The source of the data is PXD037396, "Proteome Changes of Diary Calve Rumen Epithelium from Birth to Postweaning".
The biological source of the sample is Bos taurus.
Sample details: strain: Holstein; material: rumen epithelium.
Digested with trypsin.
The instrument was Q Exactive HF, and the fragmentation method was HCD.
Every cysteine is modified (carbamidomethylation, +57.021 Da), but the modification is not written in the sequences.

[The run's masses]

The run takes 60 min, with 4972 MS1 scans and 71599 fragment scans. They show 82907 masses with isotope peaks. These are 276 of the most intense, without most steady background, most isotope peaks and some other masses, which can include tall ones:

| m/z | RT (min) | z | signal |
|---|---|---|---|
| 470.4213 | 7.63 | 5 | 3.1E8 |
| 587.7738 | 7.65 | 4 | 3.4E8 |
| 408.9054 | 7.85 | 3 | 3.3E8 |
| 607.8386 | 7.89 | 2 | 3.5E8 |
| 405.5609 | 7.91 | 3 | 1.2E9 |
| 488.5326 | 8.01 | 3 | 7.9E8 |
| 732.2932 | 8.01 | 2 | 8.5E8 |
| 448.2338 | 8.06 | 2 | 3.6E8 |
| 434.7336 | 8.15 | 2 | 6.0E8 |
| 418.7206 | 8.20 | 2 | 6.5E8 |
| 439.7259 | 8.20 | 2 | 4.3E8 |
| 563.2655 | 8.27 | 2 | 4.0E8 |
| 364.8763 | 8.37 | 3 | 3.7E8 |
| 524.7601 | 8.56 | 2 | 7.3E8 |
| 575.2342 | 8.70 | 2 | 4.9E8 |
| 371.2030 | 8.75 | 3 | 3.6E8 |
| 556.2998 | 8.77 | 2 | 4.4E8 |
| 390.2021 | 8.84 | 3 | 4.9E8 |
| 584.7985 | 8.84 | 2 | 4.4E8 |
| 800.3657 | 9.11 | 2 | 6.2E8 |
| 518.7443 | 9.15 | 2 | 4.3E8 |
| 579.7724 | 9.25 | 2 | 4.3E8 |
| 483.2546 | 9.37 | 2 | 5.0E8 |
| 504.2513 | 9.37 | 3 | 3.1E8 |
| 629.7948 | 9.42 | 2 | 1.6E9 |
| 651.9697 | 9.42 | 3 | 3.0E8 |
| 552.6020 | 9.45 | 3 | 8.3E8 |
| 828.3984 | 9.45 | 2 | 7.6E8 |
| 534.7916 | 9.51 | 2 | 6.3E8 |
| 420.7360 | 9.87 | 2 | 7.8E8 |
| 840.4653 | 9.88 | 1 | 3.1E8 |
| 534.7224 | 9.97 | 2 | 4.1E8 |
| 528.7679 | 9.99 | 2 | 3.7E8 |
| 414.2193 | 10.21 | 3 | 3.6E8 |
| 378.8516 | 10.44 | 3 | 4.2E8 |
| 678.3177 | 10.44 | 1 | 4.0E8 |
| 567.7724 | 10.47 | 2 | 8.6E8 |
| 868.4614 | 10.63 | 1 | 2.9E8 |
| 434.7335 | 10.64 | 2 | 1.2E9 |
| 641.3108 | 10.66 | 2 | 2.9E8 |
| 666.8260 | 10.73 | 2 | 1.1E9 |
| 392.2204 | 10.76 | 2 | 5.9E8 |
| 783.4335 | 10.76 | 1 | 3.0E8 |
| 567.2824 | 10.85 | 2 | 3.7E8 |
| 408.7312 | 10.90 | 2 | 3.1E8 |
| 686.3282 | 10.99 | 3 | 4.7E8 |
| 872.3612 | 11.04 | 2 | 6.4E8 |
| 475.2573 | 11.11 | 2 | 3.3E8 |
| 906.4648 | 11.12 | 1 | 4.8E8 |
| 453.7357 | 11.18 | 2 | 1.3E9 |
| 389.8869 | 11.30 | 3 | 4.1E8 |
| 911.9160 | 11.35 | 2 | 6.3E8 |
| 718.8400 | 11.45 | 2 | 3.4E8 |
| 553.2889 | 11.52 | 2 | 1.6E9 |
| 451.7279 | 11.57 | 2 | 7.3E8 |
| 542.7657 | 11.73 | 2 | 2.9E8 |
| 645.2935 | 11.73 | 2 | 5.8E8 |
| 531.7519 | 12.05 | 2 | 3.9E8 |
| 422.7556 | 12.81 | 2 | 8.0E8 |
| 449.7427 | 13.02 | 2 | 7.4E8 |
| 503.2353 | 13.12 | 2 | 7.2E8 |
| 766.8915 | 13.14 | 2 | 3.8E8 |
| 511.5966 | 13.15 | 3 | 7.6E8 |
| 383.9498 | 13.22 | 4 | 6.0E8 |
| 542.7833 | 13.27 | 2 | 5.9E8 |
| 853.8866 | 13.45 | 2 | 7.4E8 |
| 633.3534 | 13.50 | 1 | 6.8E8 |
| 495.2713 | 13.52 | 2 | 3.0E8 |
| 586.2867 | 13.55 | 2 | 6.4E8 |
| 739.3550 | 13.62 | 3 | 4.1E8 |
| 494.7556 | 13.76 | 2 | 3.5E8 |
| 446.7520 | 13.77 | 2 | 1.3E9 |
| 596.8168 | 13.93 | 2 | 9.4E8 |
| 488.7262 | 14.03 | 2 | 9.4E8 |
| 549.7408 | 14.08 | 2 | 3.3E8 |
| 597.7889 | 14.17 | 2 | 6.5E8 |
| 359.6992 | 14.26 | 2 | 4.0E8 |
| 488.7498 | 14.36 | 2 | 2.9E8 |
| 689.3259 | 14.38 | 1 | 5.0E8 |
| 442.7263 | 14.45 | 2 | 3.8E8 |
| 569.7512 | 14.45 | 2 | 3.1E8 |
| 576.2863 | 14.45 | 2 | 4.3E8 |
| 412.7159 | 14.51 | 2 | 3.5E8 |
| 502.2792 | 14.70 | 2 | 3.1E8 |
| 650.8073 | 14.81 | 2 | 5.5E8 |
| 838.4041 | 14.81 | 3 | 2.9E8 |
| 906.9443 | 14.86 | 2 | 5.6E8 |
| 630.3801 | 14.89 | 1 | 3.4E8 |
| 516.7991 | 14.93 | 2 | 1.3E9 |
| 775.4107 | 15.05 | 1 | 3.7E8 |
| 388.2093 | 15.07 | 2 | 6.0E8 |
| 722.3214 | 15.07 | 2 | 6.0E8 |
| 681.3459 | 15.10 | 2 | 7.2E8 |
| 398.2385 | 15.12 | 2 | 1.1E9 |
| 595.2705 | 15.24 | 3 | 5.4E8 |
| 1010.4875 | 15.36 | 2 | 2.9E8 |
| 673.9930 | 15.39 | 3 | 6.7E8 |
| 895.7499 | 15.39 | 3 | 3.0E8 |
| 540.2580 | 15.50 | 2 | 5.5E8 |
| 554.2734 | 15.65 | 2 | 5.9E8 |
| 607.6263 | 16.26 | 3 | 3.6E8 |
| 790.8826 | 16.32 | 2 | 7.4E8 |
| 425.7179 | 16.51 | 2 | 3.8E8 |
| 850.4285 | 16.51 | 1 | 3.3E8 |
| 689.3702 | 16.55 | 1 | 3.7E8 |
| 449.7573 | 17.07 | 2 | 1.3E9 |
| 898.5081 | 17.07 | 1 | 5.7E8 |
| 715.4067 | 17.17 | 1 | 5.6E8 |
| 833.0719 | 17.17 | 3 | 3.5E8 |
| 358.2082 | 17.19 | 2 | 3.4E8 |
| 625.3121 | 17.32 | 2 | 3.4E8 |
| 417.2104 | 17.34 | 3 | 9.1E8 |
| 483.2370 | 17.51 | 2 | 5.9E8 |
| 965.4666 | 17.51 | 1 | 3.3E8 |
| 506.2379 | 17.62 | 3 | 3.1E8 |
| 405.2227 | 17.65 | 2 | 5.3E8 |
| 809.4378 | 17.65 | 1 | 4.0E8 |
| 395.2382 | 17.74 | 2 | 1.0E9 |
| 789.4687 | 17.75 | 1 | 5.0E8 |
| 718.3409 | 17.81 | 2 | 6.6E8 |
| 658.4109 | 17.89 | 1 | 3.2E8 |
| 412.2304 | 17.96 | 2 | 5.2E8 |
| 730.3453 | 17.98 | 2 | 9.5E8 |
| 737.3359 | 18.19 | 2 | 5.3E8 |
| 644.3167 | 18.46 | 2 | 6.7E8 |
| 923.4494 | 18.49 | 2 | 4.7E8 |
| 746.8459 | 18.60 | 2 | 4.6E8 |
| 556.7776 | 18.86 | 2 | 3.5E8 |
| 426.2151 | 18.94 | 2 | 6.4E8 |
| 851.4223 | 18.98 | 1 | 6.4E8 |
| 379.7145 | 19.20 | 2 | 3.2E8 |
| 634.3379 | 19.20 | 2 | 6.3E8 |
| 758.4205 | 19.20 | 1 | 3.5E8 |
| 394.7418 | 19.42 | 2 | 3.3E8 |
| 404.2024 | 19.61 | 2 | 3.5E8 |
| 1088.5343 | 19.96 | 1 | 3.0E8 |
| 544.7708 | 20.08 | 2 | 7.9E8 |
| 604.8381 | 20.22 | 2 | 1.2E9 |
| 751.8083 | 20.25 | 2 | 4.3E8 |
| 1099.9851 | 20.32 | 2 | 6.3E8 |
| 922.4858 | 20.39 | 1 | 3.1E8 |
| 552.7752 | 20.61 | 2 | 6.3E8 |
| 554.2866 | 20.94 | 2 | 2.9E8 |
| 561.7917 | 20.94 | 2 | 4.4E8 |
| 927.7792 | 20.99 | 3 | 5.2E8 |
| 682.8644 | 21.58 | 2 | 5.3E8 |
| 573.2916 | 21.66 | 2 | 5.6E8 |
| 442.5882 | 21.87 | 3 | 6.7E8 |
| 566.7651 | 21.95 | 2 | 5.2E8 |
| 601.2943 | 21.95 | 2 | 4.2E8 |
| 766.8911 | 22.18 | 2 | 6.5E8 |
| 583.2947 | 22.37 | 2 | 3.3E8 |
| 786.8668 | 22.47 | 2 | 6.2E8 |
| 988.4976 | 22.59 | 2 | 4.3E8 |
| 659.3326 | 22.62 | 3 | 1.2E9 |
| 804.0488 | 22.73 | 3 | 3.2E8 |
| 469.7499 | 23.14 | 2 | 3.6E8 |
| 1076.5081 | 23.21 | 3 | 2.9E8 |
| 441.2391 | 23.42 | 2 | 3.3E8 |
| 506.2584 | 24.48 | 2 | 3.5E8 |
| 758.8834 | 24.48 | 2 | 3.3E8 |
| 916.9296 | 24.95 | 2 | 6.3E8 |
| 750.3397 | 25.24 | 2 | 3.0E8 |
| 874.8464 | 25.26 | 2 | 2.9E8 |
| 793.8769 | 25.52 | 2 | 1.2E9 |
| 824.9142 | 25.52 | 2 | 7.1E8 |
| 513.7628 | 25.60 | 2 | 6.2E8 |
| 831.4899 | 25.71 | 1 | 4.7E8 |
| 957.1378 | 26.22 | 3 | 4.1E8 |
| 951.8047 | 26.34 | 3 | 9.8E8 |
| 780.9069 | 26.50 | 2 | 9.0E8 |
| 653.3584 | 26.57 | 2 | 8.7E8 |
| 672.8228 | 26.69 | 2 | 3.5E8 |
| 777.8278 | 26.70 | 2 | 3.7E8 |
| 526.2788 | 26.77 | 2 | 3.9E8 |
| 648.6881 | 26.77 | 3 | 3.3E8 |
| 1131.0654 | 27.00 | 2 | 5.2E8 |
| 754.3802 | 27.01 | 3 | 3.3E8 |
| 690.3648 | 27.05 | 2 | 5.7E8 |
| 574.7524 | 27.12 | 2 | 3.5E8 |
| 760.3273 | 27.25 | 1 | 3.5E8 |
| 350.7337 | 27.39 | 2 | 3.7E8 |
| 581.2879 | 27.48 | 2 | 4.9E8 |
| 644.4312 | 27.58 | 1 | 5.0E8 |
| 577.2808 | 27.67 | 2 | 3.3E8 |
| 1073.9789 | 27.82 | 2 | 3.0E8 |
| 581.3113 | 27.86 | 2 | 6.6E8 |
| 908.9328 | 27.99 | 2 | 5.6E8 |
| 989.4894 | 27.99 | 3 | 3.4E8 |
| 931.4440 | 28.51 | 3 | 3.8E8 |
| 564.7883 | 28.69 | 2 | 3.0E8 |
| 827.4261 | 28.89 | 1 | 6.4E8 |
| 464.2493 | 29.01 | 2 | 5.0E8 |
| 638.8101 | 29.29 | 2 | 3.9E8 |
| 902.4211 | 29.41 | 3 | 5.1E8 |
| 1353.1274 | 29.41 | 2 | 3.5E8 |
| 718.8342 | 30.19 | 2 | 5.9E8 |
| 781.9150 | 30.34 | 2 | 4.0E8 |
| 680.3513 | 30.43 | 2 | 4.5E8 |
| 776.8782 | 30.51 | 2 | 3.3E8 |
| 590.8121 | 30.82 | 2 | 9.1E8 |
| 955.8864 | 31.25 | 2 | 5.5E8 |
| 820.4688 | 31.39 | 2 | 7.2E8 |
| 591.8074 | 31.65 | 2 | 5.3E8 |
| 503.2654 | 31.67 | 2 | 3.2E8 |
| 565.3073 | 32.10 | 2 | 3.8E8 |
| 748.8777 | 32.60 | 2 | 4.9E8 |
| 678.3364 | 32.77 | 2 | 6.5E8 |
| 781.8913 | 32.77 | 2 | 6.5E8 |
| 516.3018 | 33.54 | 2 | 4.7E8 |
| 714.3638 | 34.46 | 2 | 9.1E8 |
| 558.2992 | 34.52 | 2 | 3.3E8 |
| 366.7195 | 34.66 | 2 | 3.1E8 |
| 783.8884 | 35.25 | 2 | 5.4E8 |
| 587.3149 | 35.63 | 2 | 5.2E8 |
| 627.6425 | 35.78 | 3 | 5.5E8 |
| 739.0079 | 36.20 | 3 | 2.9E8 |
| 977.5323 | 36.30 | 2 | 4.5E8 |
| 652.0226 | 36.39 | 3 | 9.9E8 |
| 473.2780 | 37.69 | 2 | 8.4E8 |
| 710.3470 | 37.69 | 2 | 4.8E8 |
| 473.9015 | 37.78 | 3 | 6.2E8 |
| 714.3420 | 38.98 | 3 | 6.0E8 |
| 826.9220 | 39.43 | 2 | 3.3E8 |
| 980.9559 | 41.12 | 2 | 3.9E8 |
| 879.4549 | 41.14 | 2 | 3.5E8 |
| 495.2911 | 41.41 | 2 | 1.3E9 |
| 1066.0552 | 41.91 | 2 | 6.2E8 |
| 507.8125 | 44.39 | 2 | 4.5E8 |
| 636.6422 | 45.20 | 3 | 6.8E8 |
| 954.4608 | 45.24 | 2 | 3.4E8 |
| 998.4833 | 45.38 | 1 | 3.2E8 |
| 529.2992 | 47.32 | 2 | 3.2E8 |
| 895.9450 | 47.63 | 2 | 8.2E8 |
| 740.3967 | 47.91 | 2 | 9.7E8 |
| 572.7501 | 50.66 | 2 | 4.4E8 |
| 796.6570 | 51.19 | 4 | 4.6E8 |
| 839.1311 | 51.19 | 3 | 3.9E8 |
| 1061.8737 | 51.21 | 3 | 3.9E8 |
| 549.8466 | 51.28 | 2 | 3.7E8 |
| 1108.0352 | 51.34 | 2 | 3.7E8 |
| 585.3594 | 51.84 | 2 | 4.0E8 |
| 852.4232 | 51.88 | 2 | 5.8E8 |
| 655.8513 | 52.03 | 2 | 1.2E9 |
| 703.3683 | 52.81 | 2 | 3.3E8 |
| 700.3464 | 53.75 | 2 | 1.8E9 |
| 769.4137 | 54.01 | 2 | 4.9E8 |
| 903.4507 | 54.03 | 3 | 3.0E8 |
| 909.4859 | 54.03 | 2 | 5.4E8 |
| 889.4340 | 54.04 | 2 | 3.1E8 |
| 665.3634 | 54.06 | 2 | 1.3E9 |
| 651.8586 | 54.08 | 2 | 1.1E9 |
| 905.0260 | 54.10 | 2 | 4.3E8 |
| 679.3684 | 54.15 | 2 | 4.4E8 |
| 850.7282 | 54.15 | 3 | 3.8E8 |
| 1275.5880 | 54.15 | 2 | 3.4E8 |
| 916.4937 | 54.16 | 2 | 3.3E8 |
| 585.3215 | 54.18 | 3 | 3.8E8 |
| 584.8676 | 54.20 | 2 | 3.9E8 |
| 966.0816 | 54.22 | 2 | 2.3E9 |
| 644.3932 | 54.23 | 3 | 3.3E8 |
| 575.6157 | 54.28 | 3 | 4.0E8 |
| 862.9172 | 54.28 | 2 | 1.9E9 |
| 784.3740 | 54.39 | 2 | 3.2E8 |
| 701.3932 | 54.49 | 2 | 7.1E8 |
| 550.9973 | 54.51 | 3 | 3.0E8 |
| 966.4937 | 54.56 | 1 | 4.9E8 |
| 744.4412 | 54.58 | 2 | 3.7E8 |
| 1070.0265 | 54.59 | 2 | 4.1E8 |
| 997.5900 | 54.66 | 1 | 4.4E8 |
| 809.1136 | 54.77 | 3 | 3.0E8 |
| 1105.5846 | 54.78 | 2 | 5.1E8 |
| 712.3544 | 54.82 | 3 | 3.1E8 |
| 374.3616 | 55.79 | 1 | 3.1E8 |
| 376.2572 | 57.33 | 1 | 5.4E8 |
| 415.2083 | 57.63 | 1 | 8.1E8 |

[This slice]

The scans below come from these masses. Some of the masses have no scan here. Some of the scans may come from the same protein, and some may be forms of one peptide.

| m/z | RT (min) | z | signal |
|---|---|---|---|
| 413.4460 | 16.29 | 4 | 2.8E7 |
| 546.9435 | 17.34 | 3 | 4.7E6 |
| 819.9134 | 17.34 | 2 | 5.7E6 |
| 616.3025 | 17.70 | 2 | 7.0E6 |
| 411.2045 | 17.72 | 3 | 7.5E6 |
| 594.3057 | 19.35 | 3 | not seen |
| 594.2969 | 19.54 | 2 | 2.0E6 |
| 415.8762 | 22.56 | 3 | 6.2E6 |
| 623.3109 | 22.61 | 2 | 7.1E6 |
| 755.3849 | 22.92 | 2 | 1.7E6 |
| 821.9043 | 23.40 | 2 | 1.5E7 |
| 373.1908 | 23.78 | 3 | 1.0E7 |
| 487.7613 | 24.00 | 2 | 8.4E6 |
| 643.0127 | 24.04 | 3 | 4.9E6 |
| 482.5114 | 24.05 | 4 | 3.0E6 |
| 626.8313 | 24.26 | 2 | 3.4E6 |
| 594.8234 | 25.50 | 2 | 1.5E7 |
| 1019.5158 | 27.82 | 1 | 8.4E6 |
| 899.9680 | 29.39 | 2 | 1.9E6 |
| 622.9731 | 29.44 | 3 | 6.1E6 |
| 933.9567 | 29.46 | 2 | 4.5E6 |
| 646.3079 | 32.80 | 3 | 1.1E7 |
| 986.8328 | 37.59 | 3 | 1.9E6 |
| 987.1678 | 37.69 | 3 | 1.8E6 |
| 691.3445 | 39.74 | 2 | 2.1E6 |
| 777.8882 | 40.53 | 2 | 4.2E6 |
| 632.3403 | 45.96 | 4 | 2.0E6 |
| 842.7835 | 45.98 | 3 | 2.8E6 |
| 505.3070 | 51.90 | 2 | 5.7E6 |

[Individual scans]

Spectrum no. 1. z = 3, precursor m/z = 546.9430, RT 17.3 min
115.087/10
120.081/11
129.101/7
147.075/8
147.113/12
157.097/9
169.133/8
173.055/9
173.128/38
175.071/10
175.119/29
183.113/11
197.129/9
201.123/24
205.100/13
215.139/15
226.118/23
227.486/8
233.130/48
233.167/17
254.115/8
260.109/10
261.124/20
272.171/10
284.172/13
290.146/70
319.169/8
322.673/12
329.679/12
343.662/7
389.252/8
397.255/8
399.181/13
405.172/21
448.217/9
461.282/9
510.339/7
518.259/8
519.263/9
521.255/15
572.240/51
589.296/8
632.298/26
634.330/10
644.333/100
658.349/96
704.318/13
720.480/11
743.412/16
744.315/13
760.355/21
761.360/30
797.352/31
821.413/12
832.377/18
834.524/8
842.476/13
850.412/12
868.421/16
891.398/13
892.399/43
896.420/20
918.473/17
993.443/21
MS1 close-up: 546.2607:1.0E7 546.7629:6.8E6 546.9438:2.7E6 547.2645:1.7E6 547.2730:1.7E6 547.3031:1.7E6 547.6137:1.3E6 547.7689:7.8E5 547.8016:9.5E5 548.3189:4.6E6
Best candidate: DRDGQPQVVPVEGSR (firm, 99%)
Protein: Tenascin XB (TNXB, A0AAA9RSG2)
Explained peaks:
mz,ion
175.12,y1
319.17,y3
448.22,y4
644.33,y6
322.67,y6++
743.41,y7
842.48,y8
572.24,b5
797.35,b7
399.18,b7++
896.42,b8
868.42,a8
Likely co-fragmented peptide: GDSGGPLIIHK, charge 2, m/z 547.30; its peaks: y1 147.11, b2 173.06, y2 284.17, y3 397.26, y4 510.34, y6 720.48, y8 834.52

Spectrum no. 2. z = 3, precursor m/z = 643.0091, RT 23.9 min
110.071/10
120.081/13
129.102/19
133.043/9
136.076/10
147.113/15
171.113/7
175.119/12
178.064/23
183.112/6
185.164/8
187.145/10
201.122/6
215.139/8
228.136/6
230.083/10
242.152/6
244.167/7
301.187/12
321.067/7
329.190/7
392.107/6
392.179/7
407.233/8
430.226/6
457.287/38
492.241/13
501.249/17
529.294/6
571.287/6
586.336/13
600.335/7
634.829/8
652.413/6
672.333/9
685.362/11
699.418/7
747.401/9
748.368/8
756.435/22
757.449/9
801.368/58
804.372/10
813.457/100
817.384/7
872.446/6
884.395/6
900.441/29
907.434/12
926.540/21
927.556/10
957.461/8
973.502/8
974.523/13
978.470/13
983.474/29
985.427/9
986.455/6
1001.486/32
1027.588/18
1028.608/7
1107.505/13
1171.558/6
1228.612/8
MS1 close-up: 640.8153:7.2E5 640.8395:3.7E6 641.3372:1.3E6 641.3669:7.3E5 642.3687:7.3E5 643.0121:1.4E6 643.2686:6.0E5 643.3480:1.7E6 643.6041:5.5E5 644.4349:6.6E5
Best candidate: VRGEETEVTIGGLEPGRK (firm, 99%)
Protein: Tenascin XB (TNXB, A0AAA9RSG2)
Explained peaks:
mz,ion
147.11,y1
457.29,y4
586.34,y5
699.42,y6
756.44,y7
813.46,y8
407.23,y8++
926.54,y9
1027.59,y10
571.29,b5
672.33,b6
801.37,b7
900.44,b8
1001.49,b9
501.25,b9++
1228.61,b12
129.10,y1-H2O
120.08,b2-NH3++
392.18,b7-H2O++
983.47,b9-H2O
492.24,b9-H2O++
872.45,a8
171.11,int(IG)
183.11,int(VT-H2O)
187.15,int(TI-CO)
201.12,int(VT)
215.14,int(TI)
228.14,int(IGG)
Likely co-fragmented peptide: CCAADDKEACFAVEGPK, charge 3, m/z 643.27; its peaks: y2 244.17, y3 301.19, b2 321.07, b3 392.11, y4 430.23, y5 529.29, y6 600.34, y7 747.40, y8 907.43, y9 978.47, y10 1107.51

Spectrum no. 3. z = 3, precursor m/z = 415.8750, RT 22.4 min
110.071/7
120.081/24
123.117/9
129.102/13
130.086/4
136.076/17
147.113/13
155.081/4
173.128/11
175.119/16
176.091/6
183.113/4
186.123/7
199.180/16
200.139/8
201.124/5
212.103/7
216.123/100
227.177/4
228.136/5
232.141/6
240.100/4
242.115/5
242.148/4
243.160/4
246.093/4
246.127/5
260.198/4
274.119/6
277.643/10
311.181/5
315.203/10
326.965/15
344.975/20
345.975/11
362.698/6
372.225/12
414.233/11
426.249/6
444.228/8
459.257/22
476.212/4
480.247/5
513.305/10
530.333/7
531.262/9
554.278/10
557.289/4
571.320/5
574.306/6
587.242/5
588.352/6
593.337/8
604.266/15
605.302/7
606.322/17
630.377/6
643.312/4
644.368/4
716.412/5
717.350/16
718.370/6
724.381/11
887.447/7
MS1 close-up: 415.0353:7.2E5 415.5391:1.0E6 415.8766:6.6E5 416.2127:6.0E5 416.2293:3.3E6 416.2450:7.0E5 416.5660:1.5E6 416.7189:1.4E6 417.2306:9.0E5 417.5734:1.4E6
Best candidate: MNLYGLHGGQR (firm, 99%)
Protein: Tenascin XB (TNXB, A0AAA9RSG2)
Explained peaks:
mz,ion
175.12,y1
554.28,y5
277.64,y5++
724.38,y7
362.70,y7++
887.45,y8
444.23,y8++
246.09,b2
110.07,immonium H
136.08,immonium Y

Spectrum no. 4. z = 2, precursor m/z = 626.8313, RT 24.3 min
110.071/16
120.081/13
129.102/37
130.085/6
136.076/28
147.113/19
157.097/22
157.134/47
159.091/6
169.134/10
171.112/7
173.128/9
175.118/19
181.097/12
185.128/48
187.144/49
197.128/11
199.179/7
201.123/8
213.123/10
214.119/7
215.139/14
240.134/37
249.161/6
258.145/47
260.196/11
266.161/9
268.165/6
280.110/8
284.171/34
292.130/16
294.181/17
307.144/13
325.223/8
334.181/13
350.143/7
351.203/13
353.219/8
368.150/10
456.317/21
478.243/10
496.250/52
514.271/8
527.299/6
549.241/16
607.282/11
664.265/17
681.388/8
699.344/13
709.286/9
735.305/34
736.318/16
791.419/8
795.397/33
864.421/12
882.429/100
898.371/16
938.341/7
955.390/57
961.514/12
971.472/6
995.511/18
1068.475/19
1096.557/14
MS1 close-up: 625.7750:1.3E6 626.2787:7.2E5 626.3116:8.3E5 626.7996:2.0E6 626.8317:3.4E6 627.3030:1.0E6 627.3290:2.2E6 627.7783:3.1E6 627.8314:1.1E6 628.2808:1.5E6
Best candidate: GVTISGLEPDHK (firm, 99%)
Protein: Tenascin XB (TNXB, A0AAA9RSG2)
Explained peaks:
mz,ion
147.11,y1
284.17,y2
496.25,y4
795.40,y7
882.43,y8
995.51,y9
1096.56,y10
157.10,b2
258.15,b3
130.09,y1-NH3
266.16,y2-H2O
478.24,y4-H2O
607.28,y5-H2O
864.42,y8-H2O
240.13,b3-H2O
353.22,b4-H2O
129.10,a2
171.11,int(GL)
173.13,int(VT-CO)
187.14,int(TI-CO)
197.13,int(TI-H2O)
201.12,int(VT)
215.14,int(TI)
350.14,int(PDH)
110.07,immonium H
Likely co-fragmented peptide: ALLGYADNQCK, charge 2, m/z 626.80; its peaks: b2 185.13, y2 307.14, y4 549.24, y6 735.31, y7 898.37, y8 955.39, y9 1068.48

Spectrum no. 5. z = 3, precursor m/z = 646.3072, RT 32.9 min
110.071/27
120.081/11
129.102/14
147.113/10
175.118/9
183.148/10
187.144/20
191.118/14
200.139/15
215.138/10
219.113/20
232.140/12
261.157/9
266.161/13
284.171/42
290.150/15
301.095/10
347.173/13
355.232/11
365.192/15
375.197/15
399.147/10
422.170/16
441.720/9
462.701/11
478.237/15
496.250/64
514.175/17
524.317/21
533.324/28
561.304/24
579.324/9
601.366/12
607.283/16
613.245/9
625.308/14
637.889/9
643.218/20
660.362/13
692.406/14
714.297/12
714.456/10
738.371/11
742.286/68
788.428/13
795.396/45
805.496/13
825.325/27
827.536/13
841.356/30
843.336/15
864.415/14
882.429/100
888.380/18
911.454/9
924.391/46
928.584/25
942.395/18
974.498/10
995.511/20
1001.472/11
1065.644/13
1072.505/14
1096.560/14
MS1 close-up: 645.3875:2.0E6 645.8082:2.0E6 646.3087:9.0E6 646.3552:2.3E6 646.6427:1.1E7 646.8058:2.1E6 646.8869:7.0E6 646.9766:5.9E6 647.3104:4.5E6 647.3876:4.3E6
Best candidate: VPGDEDEVTISGLEPDHK (firm, 98%)
Protein: Tenascin XB (TNXB, A0AAA9RSG2)
Explained peaks:
mz,ion
147.11,y1
284.17,y2
496.25,y4
738.37,y6
795.40,y7
882.43,y8
441.72,y8++
995.51,y9
1096.56,y10
613.25,b6
742.29,b7
841.36,b8
942.40,b9
129.10,y1-H2O
266.16,y2-H2O
478.24,y4-H2O
607.28,y5-H2O
864.42,y8-H2O
924.39,b9-H2O
714.30,a7
187.14,int(TI-CO)
215.14,int(TI)
399.15,int(PGDE)
514.18,int(PGDED)
643.22,int(PGDEDE)
110.07,immonium H
Likely co-fragmented peptide: NLHTLILINNK, charge 2, m/z 646.89; its peaks: y2 261.16, b3 365.19, y3 375.20, b5 579.32, y5 601.37, b6 692.41, b7 805.50, y7 827.54, y8 928.58, y9 1065.64

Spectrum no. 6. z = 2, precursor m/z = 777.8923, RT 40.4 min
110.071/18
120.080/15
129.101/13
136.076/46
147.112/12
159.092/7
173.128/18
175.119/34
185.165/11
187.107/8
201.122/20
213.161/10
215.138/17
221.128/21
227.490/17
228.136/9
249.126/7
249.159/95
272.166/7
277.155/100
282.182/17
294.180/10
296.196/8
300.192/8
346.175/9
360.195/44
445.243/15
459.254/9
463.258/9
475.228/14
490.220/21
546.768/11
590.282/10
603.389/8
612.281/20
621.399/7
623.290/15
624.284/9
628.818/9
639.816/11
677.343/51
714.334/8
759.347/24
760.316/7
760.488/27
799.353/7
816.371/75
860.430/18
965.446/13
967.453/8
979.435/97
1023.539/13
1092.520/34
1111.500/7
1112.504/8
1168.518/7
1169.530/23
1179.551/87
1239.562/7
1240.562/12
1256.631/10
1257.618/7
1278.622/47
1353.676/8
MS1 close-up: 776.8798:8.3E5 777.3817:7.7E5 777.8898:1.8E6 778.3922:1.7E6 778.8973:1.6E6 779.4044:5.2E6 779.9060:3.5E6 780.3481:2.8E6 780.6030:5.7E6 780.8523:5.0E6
Best candidate: YLVSLYGFHDGQR (firm, 99%)
Protein: Tenascin XB (TNXB, A0AAA9RSG2)
Explained peaks:
mz,ion
175.12,y1
360.20,y3
475.23,y4
612.28,y5
759.35,y6
816.37,y7
979.44,y8
490.22,y8++
1092.52,y9
546.77,y9++
1179.55,y10
590.28,y10++
1278.62,y11
639.82,y11++
277.16,b2
463.26,b4
799.35,y7-NH3
445.24,b4-H2O
249.16,a2
173.13,int(SL-CO)
185.17,int(LV-CO)
187.11,int(VS)
201.12,int(SL)
213.16,int(LV)
282.18,int(LVS-H2O)
300.19,int(LVS)
110.07,immonium H
120.08,immonium F
136.08,immonium Y

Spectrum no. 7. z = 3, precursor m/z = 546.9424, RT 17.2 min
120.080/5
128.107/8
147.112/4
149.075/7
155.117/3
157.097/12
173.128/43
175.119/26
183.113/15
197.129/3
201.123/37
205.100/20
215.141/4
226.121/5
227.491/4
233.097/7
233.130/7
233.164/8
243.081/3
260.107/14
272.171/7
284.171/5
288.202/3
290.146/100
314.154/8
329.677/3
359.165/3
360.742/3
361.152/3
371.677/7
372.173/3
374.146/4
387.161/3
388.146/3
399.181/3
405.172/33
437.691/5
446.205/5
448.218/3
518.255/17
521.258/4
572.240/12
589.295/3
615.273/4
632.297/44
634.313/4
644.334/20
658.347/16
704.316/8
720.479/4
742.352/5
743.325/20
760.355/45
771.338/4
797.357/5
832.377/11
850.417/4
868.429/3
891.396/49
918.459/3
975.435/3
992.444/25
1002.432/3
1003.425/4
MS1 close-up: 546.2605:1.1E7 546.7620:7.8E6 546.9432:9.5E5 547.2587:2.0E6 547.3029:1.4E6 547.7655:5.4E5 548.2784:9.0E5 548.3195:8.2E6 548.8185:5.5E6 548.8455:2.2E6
The same precursor as scan 1 and at about the same time. Recurring here: that scan's b5, b7, b7++, y1, y4 and y6.
Best candidate: DRDGQPQVVPVEGSR (good, 90%)
Protein: Tenascin XB (TNXB, A0AAA9RSG2)
Explained peaks:
mz,ion
175.12,y1
448.22,y4
644.33,y6
387.16,b3
572.24,b5
797.36,b7
399.18,b7++
314.15,y6-NH3++
359.17,a3

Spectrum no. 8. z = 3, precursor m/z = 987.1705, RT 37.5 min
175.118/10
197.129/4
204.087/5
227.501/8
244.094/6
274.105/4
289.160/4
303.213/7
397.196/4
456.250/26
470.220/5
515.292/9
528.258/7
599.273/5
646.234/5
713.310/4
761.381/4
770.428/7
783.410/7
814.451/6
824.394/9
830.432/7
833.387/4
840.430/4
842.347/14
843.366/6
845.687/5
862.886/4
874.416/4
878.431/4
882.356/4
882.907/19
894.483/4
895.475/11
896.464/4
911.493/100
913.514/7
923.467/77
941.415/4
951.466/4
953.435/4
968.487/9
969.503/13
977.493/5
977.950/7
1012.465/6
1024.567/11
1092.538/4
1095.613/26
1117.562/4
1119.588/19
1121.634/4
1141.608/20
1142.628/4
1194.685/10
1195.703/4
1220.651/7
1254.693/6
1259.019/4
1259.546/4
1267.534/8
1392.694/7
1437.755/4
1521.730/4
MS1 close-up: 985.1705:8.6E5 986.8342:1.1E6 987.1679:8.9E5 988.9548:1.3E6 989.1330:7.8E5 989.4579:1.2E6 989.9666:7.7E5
Best candidate: DAQGRPQAVPVTGDENEVAIPGLEPDRK picked at isotope +1 (firm, 99%)
Protein: Tenascin XB (TNXB, A0AAA9RSG2)
Explained peaks:
mz,ion
303.21,y2
515.29,y4
814.45,y7
911.49,y8
456.25,y8++
1024.57,y9
1095.61,y10
1194.69,y11
1437.76,y13
528.26,b5
824.39,b8
923.47,b9
1119.59,b11
1220.65,b12
1392.69,b14
1521.73,b15
882.91,b17++
1092.54,b22-H2O++
895.48,a9
197.13,int(VP)
244.09,int(EN)
274.11,int(TGD)
470.22,int(PVTGD)

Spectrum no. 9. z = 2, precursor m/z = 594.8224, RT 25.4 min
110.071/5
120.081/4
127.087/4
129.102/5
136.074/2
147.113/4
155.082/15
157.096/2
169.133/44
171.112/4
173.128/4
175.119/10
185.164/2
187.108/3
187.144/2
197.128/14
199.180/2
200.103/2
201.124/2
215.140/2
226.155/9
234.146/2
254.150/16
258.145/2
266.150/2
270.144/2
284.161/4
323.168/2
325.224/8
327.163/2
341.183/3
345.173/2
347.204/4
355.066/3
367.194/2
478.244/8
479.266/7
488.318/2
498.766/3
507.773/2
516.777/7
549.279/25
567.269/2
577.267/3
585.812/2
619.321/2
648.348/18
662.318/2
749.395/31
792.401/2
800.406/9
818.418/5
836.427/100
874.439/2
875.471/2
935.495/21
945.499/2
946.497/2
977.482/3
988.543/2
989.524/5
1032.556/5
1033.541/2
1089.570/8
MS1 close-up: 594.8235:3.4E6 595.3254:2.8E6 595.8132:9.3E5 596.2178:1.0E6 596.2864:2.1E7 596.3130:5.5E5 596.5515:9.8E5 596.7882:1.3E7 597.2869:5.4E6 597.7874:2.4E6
Best candidate: VGPVSTVAMTAR (firm, 99%)
Protein: Tenascin XB (TNXB, A0AAA9RSG2)
Explained peaks:
mz,ion
175.12,y1
347.20,y3
478.24,y4
549.28,y5
648.35,y6
749.40,y7
836.43,y8
935.50,y9
1032.56,y10
516.78,y10++
1089.57,y11
157.10,b2
254.15,b3
818.42,y8-H2O
507.77,y10-H2O++
129.10,a2
226.16,a3
585.81,p-H2O++
127.09,int(GP-CO)
155.08,int(GP)
169.13,int(PV-CO)
171.11,int(VA)
173.13,int(TV-CO)
187.11,int(VS)
197.13,int(PV)
201.12,int(TV)
266.15,int(PVS-H2O)
284.16,int(PVS)
341.18,int(GPVS)

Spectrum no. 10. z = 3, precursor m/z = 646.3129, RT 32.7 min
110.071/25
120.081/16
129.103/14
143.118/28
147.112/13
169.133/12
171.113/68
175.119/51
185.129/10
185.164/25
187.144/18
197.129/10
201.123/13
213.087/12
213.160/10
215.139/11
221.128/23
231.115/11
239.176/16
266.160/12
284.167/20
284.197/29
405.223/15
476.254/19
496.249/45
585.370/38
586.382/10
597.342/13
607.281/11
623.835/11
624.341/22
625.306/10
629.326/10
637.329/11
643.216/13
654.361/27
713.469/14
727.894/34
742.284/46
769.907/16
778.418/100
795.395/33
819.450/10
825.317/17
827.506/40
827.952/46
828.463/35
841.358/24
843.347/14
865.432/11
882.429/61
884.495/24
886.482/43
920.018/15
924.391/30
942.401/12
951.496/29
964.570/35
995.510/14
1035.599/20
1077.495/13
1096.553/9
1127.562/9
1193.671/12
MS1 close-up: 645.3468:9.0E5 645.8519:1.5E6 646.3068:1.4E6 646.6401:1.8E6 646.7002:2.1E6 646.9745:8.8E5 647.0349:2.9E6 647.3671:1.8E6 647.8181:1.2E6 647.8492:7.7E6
The same precursor as scan 5 and at about the same time. Recurring here: that scan's b9, y1, y2, y4, y7, y8, y9 and y10.
Best candidate: VPGDEDEVTISGLEPDHK (firm, 99%)
Protein: Tenascin XB (TNXB, A0AAA9RSG2)
Explained peaks:
mz,ion
147.11,y1
284.17,y2
496.25,y4
795.40,y7
882.43,y8
995.51,y9
1096.55,y10
197.13,b2
742.28,b7
841.36,b8
942.40,b9
129.10,y1-H2O
266.16,y2-H2O
607.28,y5-H2O
924.39,b9-H2O
169.13,a2
643.22,int(PGDEDE)
110.07,immonium H
Likely co-fragmented peptide: VALVTFNSAAHNKPSLIR, charge 3, m/z 646.70; its peaks: b2 171.11, y1 175.12, b3 284.20, y5 585.37, y7 827.51, y8 964.57, y9 1035.60, y11 1193.67

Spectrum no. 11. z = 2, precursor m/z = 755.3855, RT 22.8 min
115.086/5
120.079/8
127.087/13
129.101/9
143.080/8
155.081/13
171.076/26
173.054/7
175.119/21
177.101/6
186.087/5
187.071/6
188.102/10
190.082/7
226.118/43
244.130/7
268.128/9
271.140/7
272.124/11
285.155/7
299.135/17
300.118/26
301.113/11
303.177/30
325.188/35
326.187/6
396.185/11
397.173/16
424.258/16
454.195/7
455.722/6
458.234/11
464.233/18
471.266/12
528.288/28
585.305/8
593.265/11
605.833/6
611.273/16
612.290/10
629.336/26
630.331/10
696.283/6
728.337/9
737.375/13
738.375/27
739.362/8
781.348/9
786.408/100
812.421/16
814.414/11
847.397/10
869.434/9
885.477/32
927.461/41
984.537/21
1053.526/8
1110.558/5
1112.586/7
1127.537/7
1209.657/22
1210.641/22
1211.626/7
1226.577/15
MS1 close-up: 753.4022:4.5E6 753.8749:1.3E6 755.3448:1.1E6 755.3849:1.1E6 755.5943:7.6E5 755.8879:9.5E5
Best candidate: DGQPQVVPVATDQR (firm, 99%)
Protein: Tenascin XB (TNXB, A0AAA9RSG2)
Explained peaks:
mz,ion
175.12,y1
303.18,y2
786.41,y7
885.48,y8
984.54,y9
1112.59,y10
1209.66,y11
173.05,b2
301.11,b3
325.19,int(PQV)

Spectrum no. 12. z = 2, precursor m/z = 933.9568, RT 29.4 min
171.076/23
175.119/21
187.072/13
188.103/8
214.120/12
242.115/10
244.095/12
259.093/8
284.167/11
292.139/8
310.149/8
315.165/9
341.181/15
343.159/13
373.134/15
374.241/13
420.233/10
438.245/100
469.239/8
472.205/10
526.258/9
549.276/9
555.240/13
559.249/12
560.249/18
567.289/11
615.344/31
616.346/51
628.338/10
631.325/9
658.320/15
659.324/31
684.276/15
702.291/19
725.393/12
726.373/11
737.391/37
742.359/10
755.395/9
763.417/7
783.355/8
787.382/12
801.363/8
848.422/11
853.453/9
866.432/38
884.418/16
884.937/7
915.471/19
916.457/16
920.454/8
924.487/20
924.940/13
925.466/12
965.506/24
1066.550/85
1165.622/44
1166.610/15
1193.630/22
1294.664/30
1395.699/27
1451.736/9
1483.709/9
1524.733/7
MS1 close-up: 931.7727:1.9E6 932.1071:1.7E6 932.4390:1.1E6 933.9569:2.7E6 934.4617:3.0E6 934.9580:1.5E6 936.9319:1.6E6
Best candidate: VGGEETEVTVEGLEPGHK (firm, 99%)
Protein: Tenascin XB (TNXB, A0AAA9RSG2)
Explained peaks:
mz,ion
284.17,y2
438.25,y4
567.29,y5
737.39,y7
866.43,y8
965.51,y9
1066.55,y10
1165.62,y11
1294.66,y12
1395.70,y13
1524.73,y14
884.42,y17++
214.12,b3
343.16,b4
472.21,b5
702.29,b7
801.36,b8
420.23,y4-H2O
549.28,y5-H2O
848.42,y8-H2O
555.24,b6-H2O
684.28,b7-H2O
783.36,b8-H2O
315.17,a4
924.94,p-H2O++
187.07,int(GE)
259.09,int(EE)
292.14,int(PGH)
373.13,int(GGEE)

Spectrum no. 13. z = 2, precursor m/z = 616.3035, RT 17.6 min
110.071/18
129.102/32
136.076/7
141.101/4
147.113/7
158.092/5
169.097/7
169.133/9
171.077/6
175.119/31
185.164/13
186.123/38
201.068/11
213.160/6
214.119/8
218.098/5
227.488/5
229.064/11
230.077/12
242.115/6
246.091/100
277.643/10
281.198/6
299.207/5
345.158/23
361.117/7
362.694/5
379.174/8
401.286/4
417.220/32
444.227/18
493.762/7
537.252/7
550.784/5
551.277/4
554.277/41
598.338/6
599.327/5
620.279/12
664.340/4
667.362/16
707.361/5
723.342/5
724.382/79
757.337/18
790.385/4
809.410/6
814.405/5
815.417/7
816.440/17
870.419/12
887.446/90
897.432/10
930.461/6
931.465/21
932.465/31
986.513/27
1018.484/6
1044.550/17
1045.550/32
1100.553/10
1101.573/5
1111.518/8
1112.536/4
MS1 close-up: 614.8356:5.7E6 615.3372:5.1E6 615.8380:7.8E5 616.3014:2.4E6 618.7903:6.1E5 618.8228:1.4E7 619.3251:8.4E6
Best candidate: MNVYGLHGGQR (firm, 99%)
Protein: Tenascin XB (TNXB, A0AAA9RSG2)
Explained peaks:
mz,ion
175.12,y1
417.22,y4
554.28,y5
277.64,y5++
667.36,y6
724.38,y7
362.69,y7++
887.45,y8
444.23,y8++
986.51,y9
493.76,y9++
1100.55,y10
550.78,y10++
246.09,b2
345.16,b3
158.09,y1-NH3
537.25,y5-NH3
707.36,y7-NH3
870.42,y8-NH3
229.06,b2-NH3
218.10,a2
186.12,int(NV-CO)
214.12,int(NV)
110.07,immonium H
136.08,immonium Y

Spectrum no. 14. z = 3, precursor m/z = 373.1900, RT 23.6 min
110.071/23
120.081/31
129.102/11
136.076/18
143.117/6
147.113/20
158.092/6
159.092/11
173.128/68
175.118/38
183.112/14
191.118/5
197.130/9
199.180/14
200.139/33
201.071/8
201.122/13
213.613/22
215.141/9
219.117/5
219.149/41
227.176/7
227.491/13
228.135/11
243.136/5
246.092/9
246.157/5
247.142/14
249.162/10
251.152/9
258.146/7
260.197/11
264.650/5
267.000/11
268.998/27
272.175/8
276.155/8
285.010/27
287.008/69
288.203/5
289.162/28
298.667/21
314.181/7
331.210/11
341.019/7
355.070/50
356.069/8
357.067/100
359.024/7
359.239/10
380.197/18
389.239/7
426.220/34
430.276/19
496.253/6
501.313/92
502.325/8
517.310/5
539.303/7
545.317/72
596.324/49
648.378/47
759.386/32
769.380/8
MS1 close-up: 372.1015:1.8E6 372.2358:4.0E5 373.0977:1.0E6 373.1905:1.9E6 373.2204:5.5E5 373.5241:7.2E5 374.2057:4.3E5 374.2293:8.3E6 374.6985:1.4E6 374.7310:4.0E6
Best candidate: MNLYGLHGGR (firm, 99%)
Protein: Tenascin XB (TNXB, A0AAA9RSG2)
Explained peaks:
mz,ion
175.12,y1
289.16,y3
426.22,y4
213.61,y4++
539.30,y5
596.32,y6
298.67,y6++
759.39,y7
380.20,y7++
246.09,b2
158.09,y1-NH3
110.07,immonium H
136.08,immonium Y

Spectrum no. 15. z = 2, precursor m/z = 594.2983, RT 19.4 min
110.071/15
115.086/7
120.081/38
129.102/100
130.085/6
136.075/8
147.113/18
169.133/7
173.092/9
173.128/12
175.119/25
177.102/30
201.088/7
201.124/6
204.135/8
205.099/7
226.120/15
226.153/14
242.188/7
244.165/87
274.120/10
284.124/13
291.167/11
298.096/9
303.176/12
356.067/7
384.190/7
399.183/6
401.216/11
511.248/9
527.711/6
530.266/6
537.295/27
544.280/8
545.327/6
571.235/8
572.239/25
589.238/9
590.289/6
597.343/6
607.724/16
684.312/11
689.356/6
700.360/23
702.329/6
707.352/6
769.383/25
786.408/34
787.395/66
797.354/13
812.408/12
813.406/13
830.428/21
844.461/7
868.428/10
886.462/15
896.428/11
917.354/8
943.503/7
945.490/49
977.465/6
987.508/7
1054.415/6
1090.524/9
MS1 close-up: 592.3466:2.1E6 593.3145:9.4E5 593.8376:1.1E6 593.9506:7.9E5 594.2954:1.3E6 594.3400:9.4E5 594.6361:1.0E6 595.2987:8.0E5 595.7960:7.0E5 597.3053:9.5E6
Best candidate: EATVSGLEPER (firm, 99%)
Protein: Tenascin XB (TNXB, A0AAA9RSG2)
Explained peaks:
mz,ion
175.12,y1
401.22,y3
530.27,y4
700.36,y6
886.46,y8
987.51,y9
201.09,b2
787.40,b8
384.19,y3-NH3
284.12,b3-H2O
769.38,b8-H2O
173.09,a2
Likely co-fragmented peptide: DRDGQPQVVPVATDQR, charge 3, m/z 594.31; its peaks: y2 303.18, b5 572.24, y5 590.29, y6 689.36, y7 786.41, b7 797.35, b8 896.43

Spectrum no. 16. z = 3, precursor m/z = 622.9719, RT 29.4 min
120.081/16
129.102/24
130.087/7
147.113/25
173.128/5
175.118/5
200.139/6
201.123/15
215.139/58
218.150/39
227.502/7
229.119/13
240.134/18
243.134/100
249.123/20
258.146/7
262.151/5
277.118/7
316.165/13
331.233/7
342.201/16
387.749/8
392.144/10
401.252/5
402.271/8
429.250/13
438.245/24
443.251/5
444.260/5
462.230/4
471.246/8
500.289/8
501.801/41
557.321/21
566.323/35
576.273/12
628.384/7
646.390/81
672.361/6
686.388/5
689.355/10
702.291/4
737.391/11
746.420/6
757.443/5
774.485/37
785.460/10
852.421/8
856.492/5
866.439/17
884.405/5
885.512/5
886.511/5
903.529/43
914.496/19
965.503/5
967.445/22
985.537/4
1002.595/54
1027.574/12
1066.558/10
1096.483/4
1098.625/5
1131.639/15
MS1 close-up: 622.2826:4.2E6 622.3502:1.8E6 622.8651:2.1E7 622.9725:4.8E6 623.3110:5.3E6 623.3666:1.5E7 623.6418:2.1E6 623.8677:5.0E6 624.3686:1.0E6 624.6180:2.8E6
Same neutral mass as scan 12, in a different charge state and at about the same time. Shared peaks include scan 12's b7, y4, y7, y8, y9 and y10.
Best candidate: VGGEETEVTVEGLEPGHK (good, 90%)
Protein: Tenascin XB (TNXB, A0AAA9RSG2)
Explained peaks:
mz,ion
147.11,y1
438.25,y4
737.39,y7
866.44,y8
965.50,y9
1066.56,y10
702.29,b7
130.09,y1-NH3
689.36,y13-H2O++
884.41,b9-H2O
129.10,a2
Likely co-fragmented peptide: IEVEKPFAIAK, charge 2, m/z 622.86; its peaks: y2 218.15, b2 243.13, y3 331.23, b3 342.20, y4 402.27, b4 471.25, y6 646.39, y7 774.49, y8 903.53, b8 914.50, y9 1002.60, b9 1027.57, b10 1098.63, y10 1131.64

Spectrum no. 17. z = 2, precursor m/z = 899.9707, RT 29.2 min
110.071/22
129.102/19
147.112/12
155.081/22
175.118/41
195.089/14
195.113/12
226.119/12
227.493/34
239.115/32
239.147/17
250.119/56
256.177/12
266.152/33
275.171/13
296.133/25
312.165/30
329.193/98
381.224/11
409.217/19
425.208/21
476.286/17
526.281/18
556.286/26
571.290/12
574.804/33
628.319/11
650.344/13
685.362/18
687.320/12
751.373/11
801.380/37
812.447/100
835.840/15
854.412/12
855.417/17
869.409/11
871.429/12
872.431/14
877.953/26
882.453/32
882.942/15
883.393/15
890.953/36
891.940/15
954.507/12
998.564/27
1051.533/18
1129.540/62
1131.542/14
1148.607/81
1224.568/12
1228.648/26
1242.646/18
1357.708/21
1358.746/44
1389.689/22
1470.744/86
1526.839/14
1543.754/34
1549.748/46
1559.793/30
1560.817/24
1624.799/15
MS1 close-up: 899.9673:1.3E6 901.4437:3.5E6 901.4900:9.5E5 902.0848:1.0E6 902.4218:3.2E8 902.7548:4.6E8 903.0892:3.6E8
Compared with scan 2, the neutral mass is about 128.08 Da lighter. The peaks in common include that scan's b5 and b7. Moved by the same mass: that scan's y8 to 685.36 (y7 here).
Best candidate: VRGEETEVTIGGLEPGR (good, 90%)
Protein: Tenascin XB (TNXB, A0AAA9RSG2)
Explained peaks:
mz,ion
175.12,y1
329.19,y3
685.36,y7
998.56,y10
1228.65,y12
1357.71,y13
1543.75,y15
256.18,b2
571.29,b5
801.38,b7
1470.74,b14
1624.80,b16
312.17,y3-NH3
882.45,y9-NH3
239.15,b2-NH3
425.21,b4-NH3
890.95,p-H2O++

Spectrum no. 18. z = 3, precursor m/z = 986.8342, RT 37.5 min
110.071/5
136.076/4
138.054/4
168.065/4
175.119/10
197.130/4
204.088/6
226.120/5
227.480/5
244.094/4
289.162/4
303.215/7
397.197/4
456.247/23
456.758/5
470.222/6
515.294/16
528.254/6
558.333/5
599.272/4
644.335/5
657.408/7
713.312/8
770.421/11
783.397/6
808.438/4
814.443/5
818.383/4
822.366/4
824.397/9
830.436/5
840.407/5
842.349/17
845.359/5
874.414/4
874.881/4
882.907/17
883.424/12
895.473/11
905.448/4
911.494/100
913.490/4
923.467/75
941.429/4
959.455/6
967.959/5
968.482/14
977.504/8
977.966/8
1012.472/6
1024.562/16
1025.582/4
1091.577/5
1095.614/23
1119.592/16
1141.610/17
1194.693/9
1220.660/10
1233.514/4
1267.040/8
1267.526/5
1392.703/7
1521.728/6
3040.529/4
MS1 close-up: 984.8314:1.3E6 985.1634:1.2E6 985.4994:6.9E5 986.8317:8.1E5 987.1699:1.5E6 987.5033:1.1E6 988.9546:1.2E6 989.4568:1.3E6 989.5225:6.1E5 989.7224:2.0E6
Best candidate: DAQGRPQAVPVTGDENEVAIPGLEPDRK (firm, 99%)
Protein: Tenascin XB (TNXB, A0AAA9RSG2)
Explained peaks:
mz,ion
303.22,y2
515.29,y4
644.34,y5
814.44,y7
911.49,y8
456.25,y8++
1024.56,y9
1095.61,y10
1194.69,y11
528.25,b5
824.40,b8
923.47,b9
1119.59,b11
1220.66,b12
1392.70,b14
1521.73,b15
818.38,b16++
882.91,b17++
967.96,b19++
905.45,b9-H2O
874.41,b17-NH3++
959.46,b19-NH3++
895.47,a9
197.13,int(VP)
226.12,int(PQ)
244.09,int(EN)
470.22,int(PVTGD)

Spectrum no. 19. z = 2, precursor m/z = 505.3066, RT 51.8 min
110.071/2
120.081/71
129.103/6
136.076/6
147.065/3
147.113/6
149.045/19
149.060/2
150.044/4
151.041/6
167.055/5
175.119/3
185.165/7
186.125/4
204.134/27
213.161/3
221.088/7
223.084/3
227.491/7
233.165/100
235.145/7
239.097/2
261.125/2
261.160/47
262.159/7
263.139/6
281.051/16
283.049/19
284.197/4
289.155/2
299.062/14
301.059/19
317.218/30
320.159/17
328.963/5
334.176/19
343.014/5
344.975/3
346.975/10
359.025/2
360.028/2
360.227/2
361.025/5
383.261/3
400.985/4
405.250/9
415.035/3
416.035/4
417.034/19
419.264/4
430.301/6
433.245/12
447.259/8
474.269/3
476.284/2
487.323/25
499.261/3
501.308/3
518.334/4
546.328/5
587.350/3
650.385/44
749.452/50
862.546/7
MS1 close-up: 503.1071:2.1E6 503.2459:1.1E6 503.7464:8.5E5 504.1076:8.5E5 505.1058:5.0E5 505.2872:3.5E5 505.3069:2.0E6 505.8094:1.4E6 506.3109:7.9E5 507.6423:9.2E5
Best candidate: FLVYGLLGK (firm, 99%)
Protein: Tenascin XB (TNXB, A0AAA9RSG2)
Explained peaks:
mz,ion
147.11,y1
204.13,y2
317.22,y3
430.30,y4
487.32,y5
650.39,y6
749.45,y7
862.55,y8
261.16,b2
360.23,b3
129.10,y1-H2O
186.13,y2-H2O
233.17,a2
185.17,int(LV-CO)
213.16,int(LV)
235.15,int(VY-CO)
263.14,int(VY)
284.20,int(GLL)
320.16,int(VYG)
334.18,int(YGL)
433.25,int(LVYG)
447.26,int(YGLL)
120.08,immonium F
136.08,immonium Y

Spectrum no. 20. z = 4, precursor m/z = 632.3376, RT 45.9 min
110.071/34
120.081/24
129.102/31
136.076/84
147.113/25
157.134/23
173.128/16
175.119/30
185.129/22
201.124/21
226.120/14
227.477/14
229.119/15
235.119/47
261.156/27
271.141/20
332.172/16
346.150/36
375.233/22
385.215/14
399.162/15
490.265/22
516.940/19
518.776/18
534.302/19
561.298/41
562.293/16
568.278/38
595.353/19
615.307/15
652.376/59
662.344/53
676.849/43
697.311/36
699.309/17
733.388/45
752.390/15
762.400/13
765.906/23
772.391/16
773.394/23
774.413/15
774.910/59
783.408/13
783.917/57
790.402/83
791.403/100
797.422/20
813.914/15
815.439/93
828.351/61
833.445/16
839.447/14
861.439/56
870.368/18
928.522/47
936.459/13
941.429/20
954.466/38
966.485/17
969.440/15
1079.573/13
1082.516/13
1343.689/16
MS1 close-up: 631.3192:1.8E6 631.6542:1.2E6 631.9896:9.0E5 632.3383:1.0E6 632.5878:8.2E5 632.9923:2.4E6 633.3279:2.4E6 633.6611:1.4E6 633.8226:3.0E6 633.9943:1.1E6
Best candidate: HPEPPERPLLGELTVAGATADSLR (good, 90%)
Protein: Tenascin XB (TNXB, A0AAA9RSG2)
Explained peaks:
mz,ion
175.12,y1
375.23,y3
490.27,y4
561.30,y5
662.34,y6
733.39,y7
790.40,y8
861.44,y9
235.12,b2
676.85,b12++
783.92,b14++
833.45,b15++
772.39,y8-H2O
1343.69,y14-NH3
346.15,b3-H2O
774.91,b14-H2O++
110.07,immonium H
Likely co-fragmented peptide: VGNPWDSNVLYGPLHTK, charge 3, m/z 632.99; its peaks: y1 147.11, b3 271.14, y3 385.22, y5 595.35, y6 652.38, y7 815.44, b8 870.37, y8 928.52, b9 969.44

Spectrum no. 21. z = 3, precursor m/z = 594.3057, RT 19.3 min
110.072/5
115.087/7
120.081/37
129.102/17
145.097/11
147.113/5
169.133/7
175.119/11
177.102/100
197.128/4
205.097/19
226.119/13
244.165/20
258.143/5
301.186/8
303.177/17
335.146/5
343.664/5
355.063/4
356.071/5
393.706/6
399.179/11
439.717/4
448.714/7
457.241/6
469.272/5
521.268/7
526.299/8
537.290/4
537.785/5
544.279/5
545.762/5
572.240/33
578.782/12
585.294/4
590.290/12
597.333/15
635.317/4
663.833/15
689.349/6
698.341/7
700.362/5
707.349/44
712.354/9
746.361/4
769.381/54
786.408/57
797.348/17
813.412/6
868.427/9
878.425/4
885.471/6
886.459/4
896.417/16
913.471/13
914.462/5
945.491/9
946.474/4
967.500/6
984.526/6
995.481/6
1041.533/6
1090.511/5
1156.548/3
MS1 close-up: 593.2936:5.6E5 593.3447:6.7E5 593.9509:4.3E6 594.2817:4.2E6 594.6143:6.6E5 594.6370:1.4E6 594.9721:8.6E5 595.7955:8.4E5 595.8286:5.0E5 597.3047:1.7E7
Against scan 11, the neutral mass is about 271.14 Da heavier. Shared peaks include scan 11's y1, y2, y7 and y8. Shifted by that mass: that scan's b3 to 572.24 (b5 here).
Best candidate: DRDGQPQVVPVATDQR (firm, 99%)
Protein: Tenascin XB (TNXB, A0AAA9RSG2)
Explained peaks:
mz,ion
175.12,y1
303.18,y2
590.29,y5
689.35,y6
786.41,y7
393.71,y7++
885.47,y8
572.24,b5
335.15,b6++
797.35,b7
399.18,b7++
896.42,b8
448.71,b8++
995.48,b9
769.38,y7-NH3
878.43,b8-H2O
868.43,a8

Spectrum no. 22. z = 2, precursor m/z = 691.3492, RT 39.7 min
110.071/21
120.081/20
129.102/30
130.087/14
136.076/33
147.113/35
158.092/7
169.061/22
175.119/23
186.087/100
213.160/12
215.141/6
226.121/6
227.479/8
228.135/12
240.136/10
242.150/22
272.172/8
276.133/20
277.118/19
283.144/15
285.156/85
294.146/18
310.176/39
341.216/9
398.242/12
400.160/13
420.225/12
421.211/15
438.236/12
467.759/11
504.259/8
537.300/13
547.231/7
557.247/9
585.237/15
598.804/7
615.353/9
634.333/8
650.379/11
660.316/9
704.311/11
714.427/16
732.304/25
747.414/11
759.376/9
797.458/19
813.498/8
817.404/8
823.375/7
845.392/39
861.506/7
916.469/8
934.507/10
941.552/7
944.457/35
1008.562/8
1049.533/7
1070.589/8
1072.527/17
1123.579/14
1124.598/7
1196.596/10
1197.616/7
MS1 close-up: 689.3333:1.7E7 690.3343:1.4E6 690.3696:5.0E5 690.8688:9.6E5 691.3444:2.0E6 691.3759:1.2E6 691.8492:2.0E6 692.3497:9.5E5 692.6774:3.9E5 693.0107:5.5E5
Best candidate: GQFDHFLVQYK (firm, 99%)
Protein: Tenascin XB (TNXB, A0AAA9RSG2)
Explained peaks:
mz,ion
147.11,y1
310.18,y2
438.24,y3
537.30,y4
650.38,y5
797.46,y6
934.51,y7
467.76,y7++
1049.53,y8
1196.60,y9
598.80,y9++
186.09,b2
585.24,b5
732.30,b6
845.39,b7
944.46,b8
1072.53,b9
129.10,y1-H2O
130.09,y1-NH3
420.23,y3-H2O
421.21,y3-NH3
169.06,b2-NH3
158.09,a2
557.25,a5
704.31,a6
213.16,int(LV)
276.13,int(QF)
341.22,int(LVQ)
400.16,int(FDH)
547.23,int(FDHF)
110.07,immonium H
120.08,immonium F
136.08,immonium Y

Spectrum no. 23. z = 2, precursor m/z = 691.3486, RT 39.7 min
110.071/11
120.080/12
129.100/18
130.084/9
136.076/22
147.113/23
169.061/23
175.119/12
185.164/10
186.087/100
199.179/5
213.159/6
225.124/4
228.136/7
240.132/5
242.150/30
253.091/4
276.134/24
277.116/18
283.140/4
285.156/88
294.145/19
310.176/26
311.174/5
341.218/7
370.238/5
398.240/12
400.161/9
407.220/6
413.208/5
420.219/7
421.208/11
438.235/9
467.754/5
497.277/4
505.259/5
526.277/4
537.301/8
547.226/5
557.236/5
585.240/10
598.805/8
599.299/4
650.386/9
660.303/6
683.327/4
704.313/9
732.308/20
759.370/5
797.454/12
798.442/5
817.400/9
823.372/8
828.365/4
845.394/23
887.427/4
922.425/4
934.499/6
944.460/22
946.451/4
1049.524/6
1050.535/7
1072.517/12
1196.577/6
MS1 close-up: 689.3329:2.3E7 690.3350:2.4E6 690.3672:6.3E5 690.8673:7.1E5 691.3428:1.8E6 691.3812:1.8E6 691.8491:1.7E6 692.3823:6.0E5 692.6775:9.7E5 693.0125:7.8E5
Same precursor as scan 22 and at about the same time. Shared peaks include scan 22's b9, y1, y2, y3, y4, y5, y6 and y9++.
Best candidate: GQFDHFLVQYK (firm, 99%)
Protein: Tenascin XB (TNXB, A0AAA9RSG2)
Explained peaks:
mz,ion
147.11,y1
310.18,y2
438.24,y3
537.30,y4
650.39,y5
797.45,y6
598.81,y9++
186.09,b2
585.24,b5
732.31,b6
845.39,b7
944.46,b8
1072.52,b9
130.08,y1-NH3
421.21,y3-NH3
169.06,b2-NH3
828.37,b7-NH3
704.31,a6
817.40,a7
185.16,int(LV-CO)
213.16,int(LV)
228.14,int(VQ)
253.09,int(DH)
276.13,int(QF)
341.22,int(LVQ)
400.16,int(FDH)
547.23,int(FDHF)
110.07,immonium H
120.08,immonium F
136.08,immonium Y

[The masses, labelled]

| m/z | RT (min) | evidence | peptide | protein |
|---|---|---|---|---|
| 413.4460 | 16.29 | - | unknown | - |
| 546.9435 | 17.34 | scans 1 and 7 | DRDGQPQVVPVEGSR | TNXB |
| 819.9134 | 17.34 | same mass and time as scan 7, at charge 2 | DRDGQPQVVPVEGSR | TNXB |
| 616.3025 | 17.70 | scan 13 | MNVYGLHGGQR | TNXB |
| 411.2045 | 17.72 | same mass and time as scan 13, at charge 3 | MNVYGLHGGQR | TNXB |
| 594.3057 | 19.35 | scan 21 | DRDGQPQVVPVATDQR | TNXB |
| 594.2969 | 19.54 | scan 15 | EATVSGLEPER | TNXB |
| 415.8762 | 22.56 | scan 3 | MNLYGLHGGQR | TNXB |
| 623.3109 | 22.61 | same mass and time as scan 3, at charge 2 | MNLYGLHGGQR | TNXB |
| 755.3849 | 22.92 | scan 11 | DGQPQVVPVATDQR | TNXB |
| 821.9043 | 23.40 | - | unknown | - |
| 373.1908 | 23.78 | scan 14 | MNLYGLHGGR | TNXB |
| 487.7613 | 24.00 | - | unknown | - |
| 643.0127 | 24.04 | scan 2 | VRGEETEVTIGGLEPGRK | TNXB |
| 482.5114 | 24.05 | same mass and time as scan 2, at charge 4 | VRGEETEVTIGGLEPGRK | TNXB |
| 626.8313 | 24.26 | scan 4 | GVTISGLEPDHK | TNXB |
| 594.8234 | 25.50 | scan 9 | VGPVSTVAMTAR | TNXB |
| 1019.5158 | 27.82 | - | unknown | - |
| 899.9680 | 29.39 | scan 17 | VRGEETEVTIGGLEPGR | TNXB |
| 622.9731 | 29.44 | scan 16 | VGGEETEVTVEGLEPGHK | TNXB |
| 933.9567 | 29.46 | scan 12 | VGGEETEVTVEGLEPGHK | TNXB |
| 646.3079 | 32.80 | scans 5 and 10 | VPGDEDEVTISGLEPDHK | TNXB |
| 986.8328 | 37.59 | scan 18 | DAQGRPQAVPVTGDENEVAIPGLEPDRK | TNXB |
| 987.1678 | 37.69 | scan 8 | DAQGRPQAVPVTGDENEVAIPGLEPDRK picked at isotope +1 | TNXB |
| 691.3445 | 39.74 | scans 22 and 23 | GQFDHFLVQYK | TNXB |
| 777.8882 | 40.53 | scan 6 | YLVSLYGFHDGQR | TNXB |
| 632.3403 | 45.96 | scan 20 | HPEPPERPLLGELTVAGATADSLR | TNXB |
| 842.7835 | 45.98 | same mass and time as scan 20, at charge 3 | HPEPPERPLLGELTVAGATADSLR | TNXB |
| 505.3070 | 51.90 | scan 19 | FLVYGLLGK | TNXB |

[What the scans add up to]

- Scans 1, 2, 3, 4, 5, 6, 7, 8, 9, 10, 11, 12, 13, 14, 15, 16, 17, 18, 19, 20, 21, 22 and 23: 18 peptides of Tenascin XB (TNXB, A0AAA9RSG2). These scans cover residues 1499-1522, 1541-1568, 1677-1688, 1796-1813, 1816-1826, 1904-1914, 1918-1928, 1988-2003, 2114-2122, 2187-2201, 2322-2334, 2419-2436, 2661-2678, 2681-2690, 2692-2703 and 2739-2749 of its 4372 residues.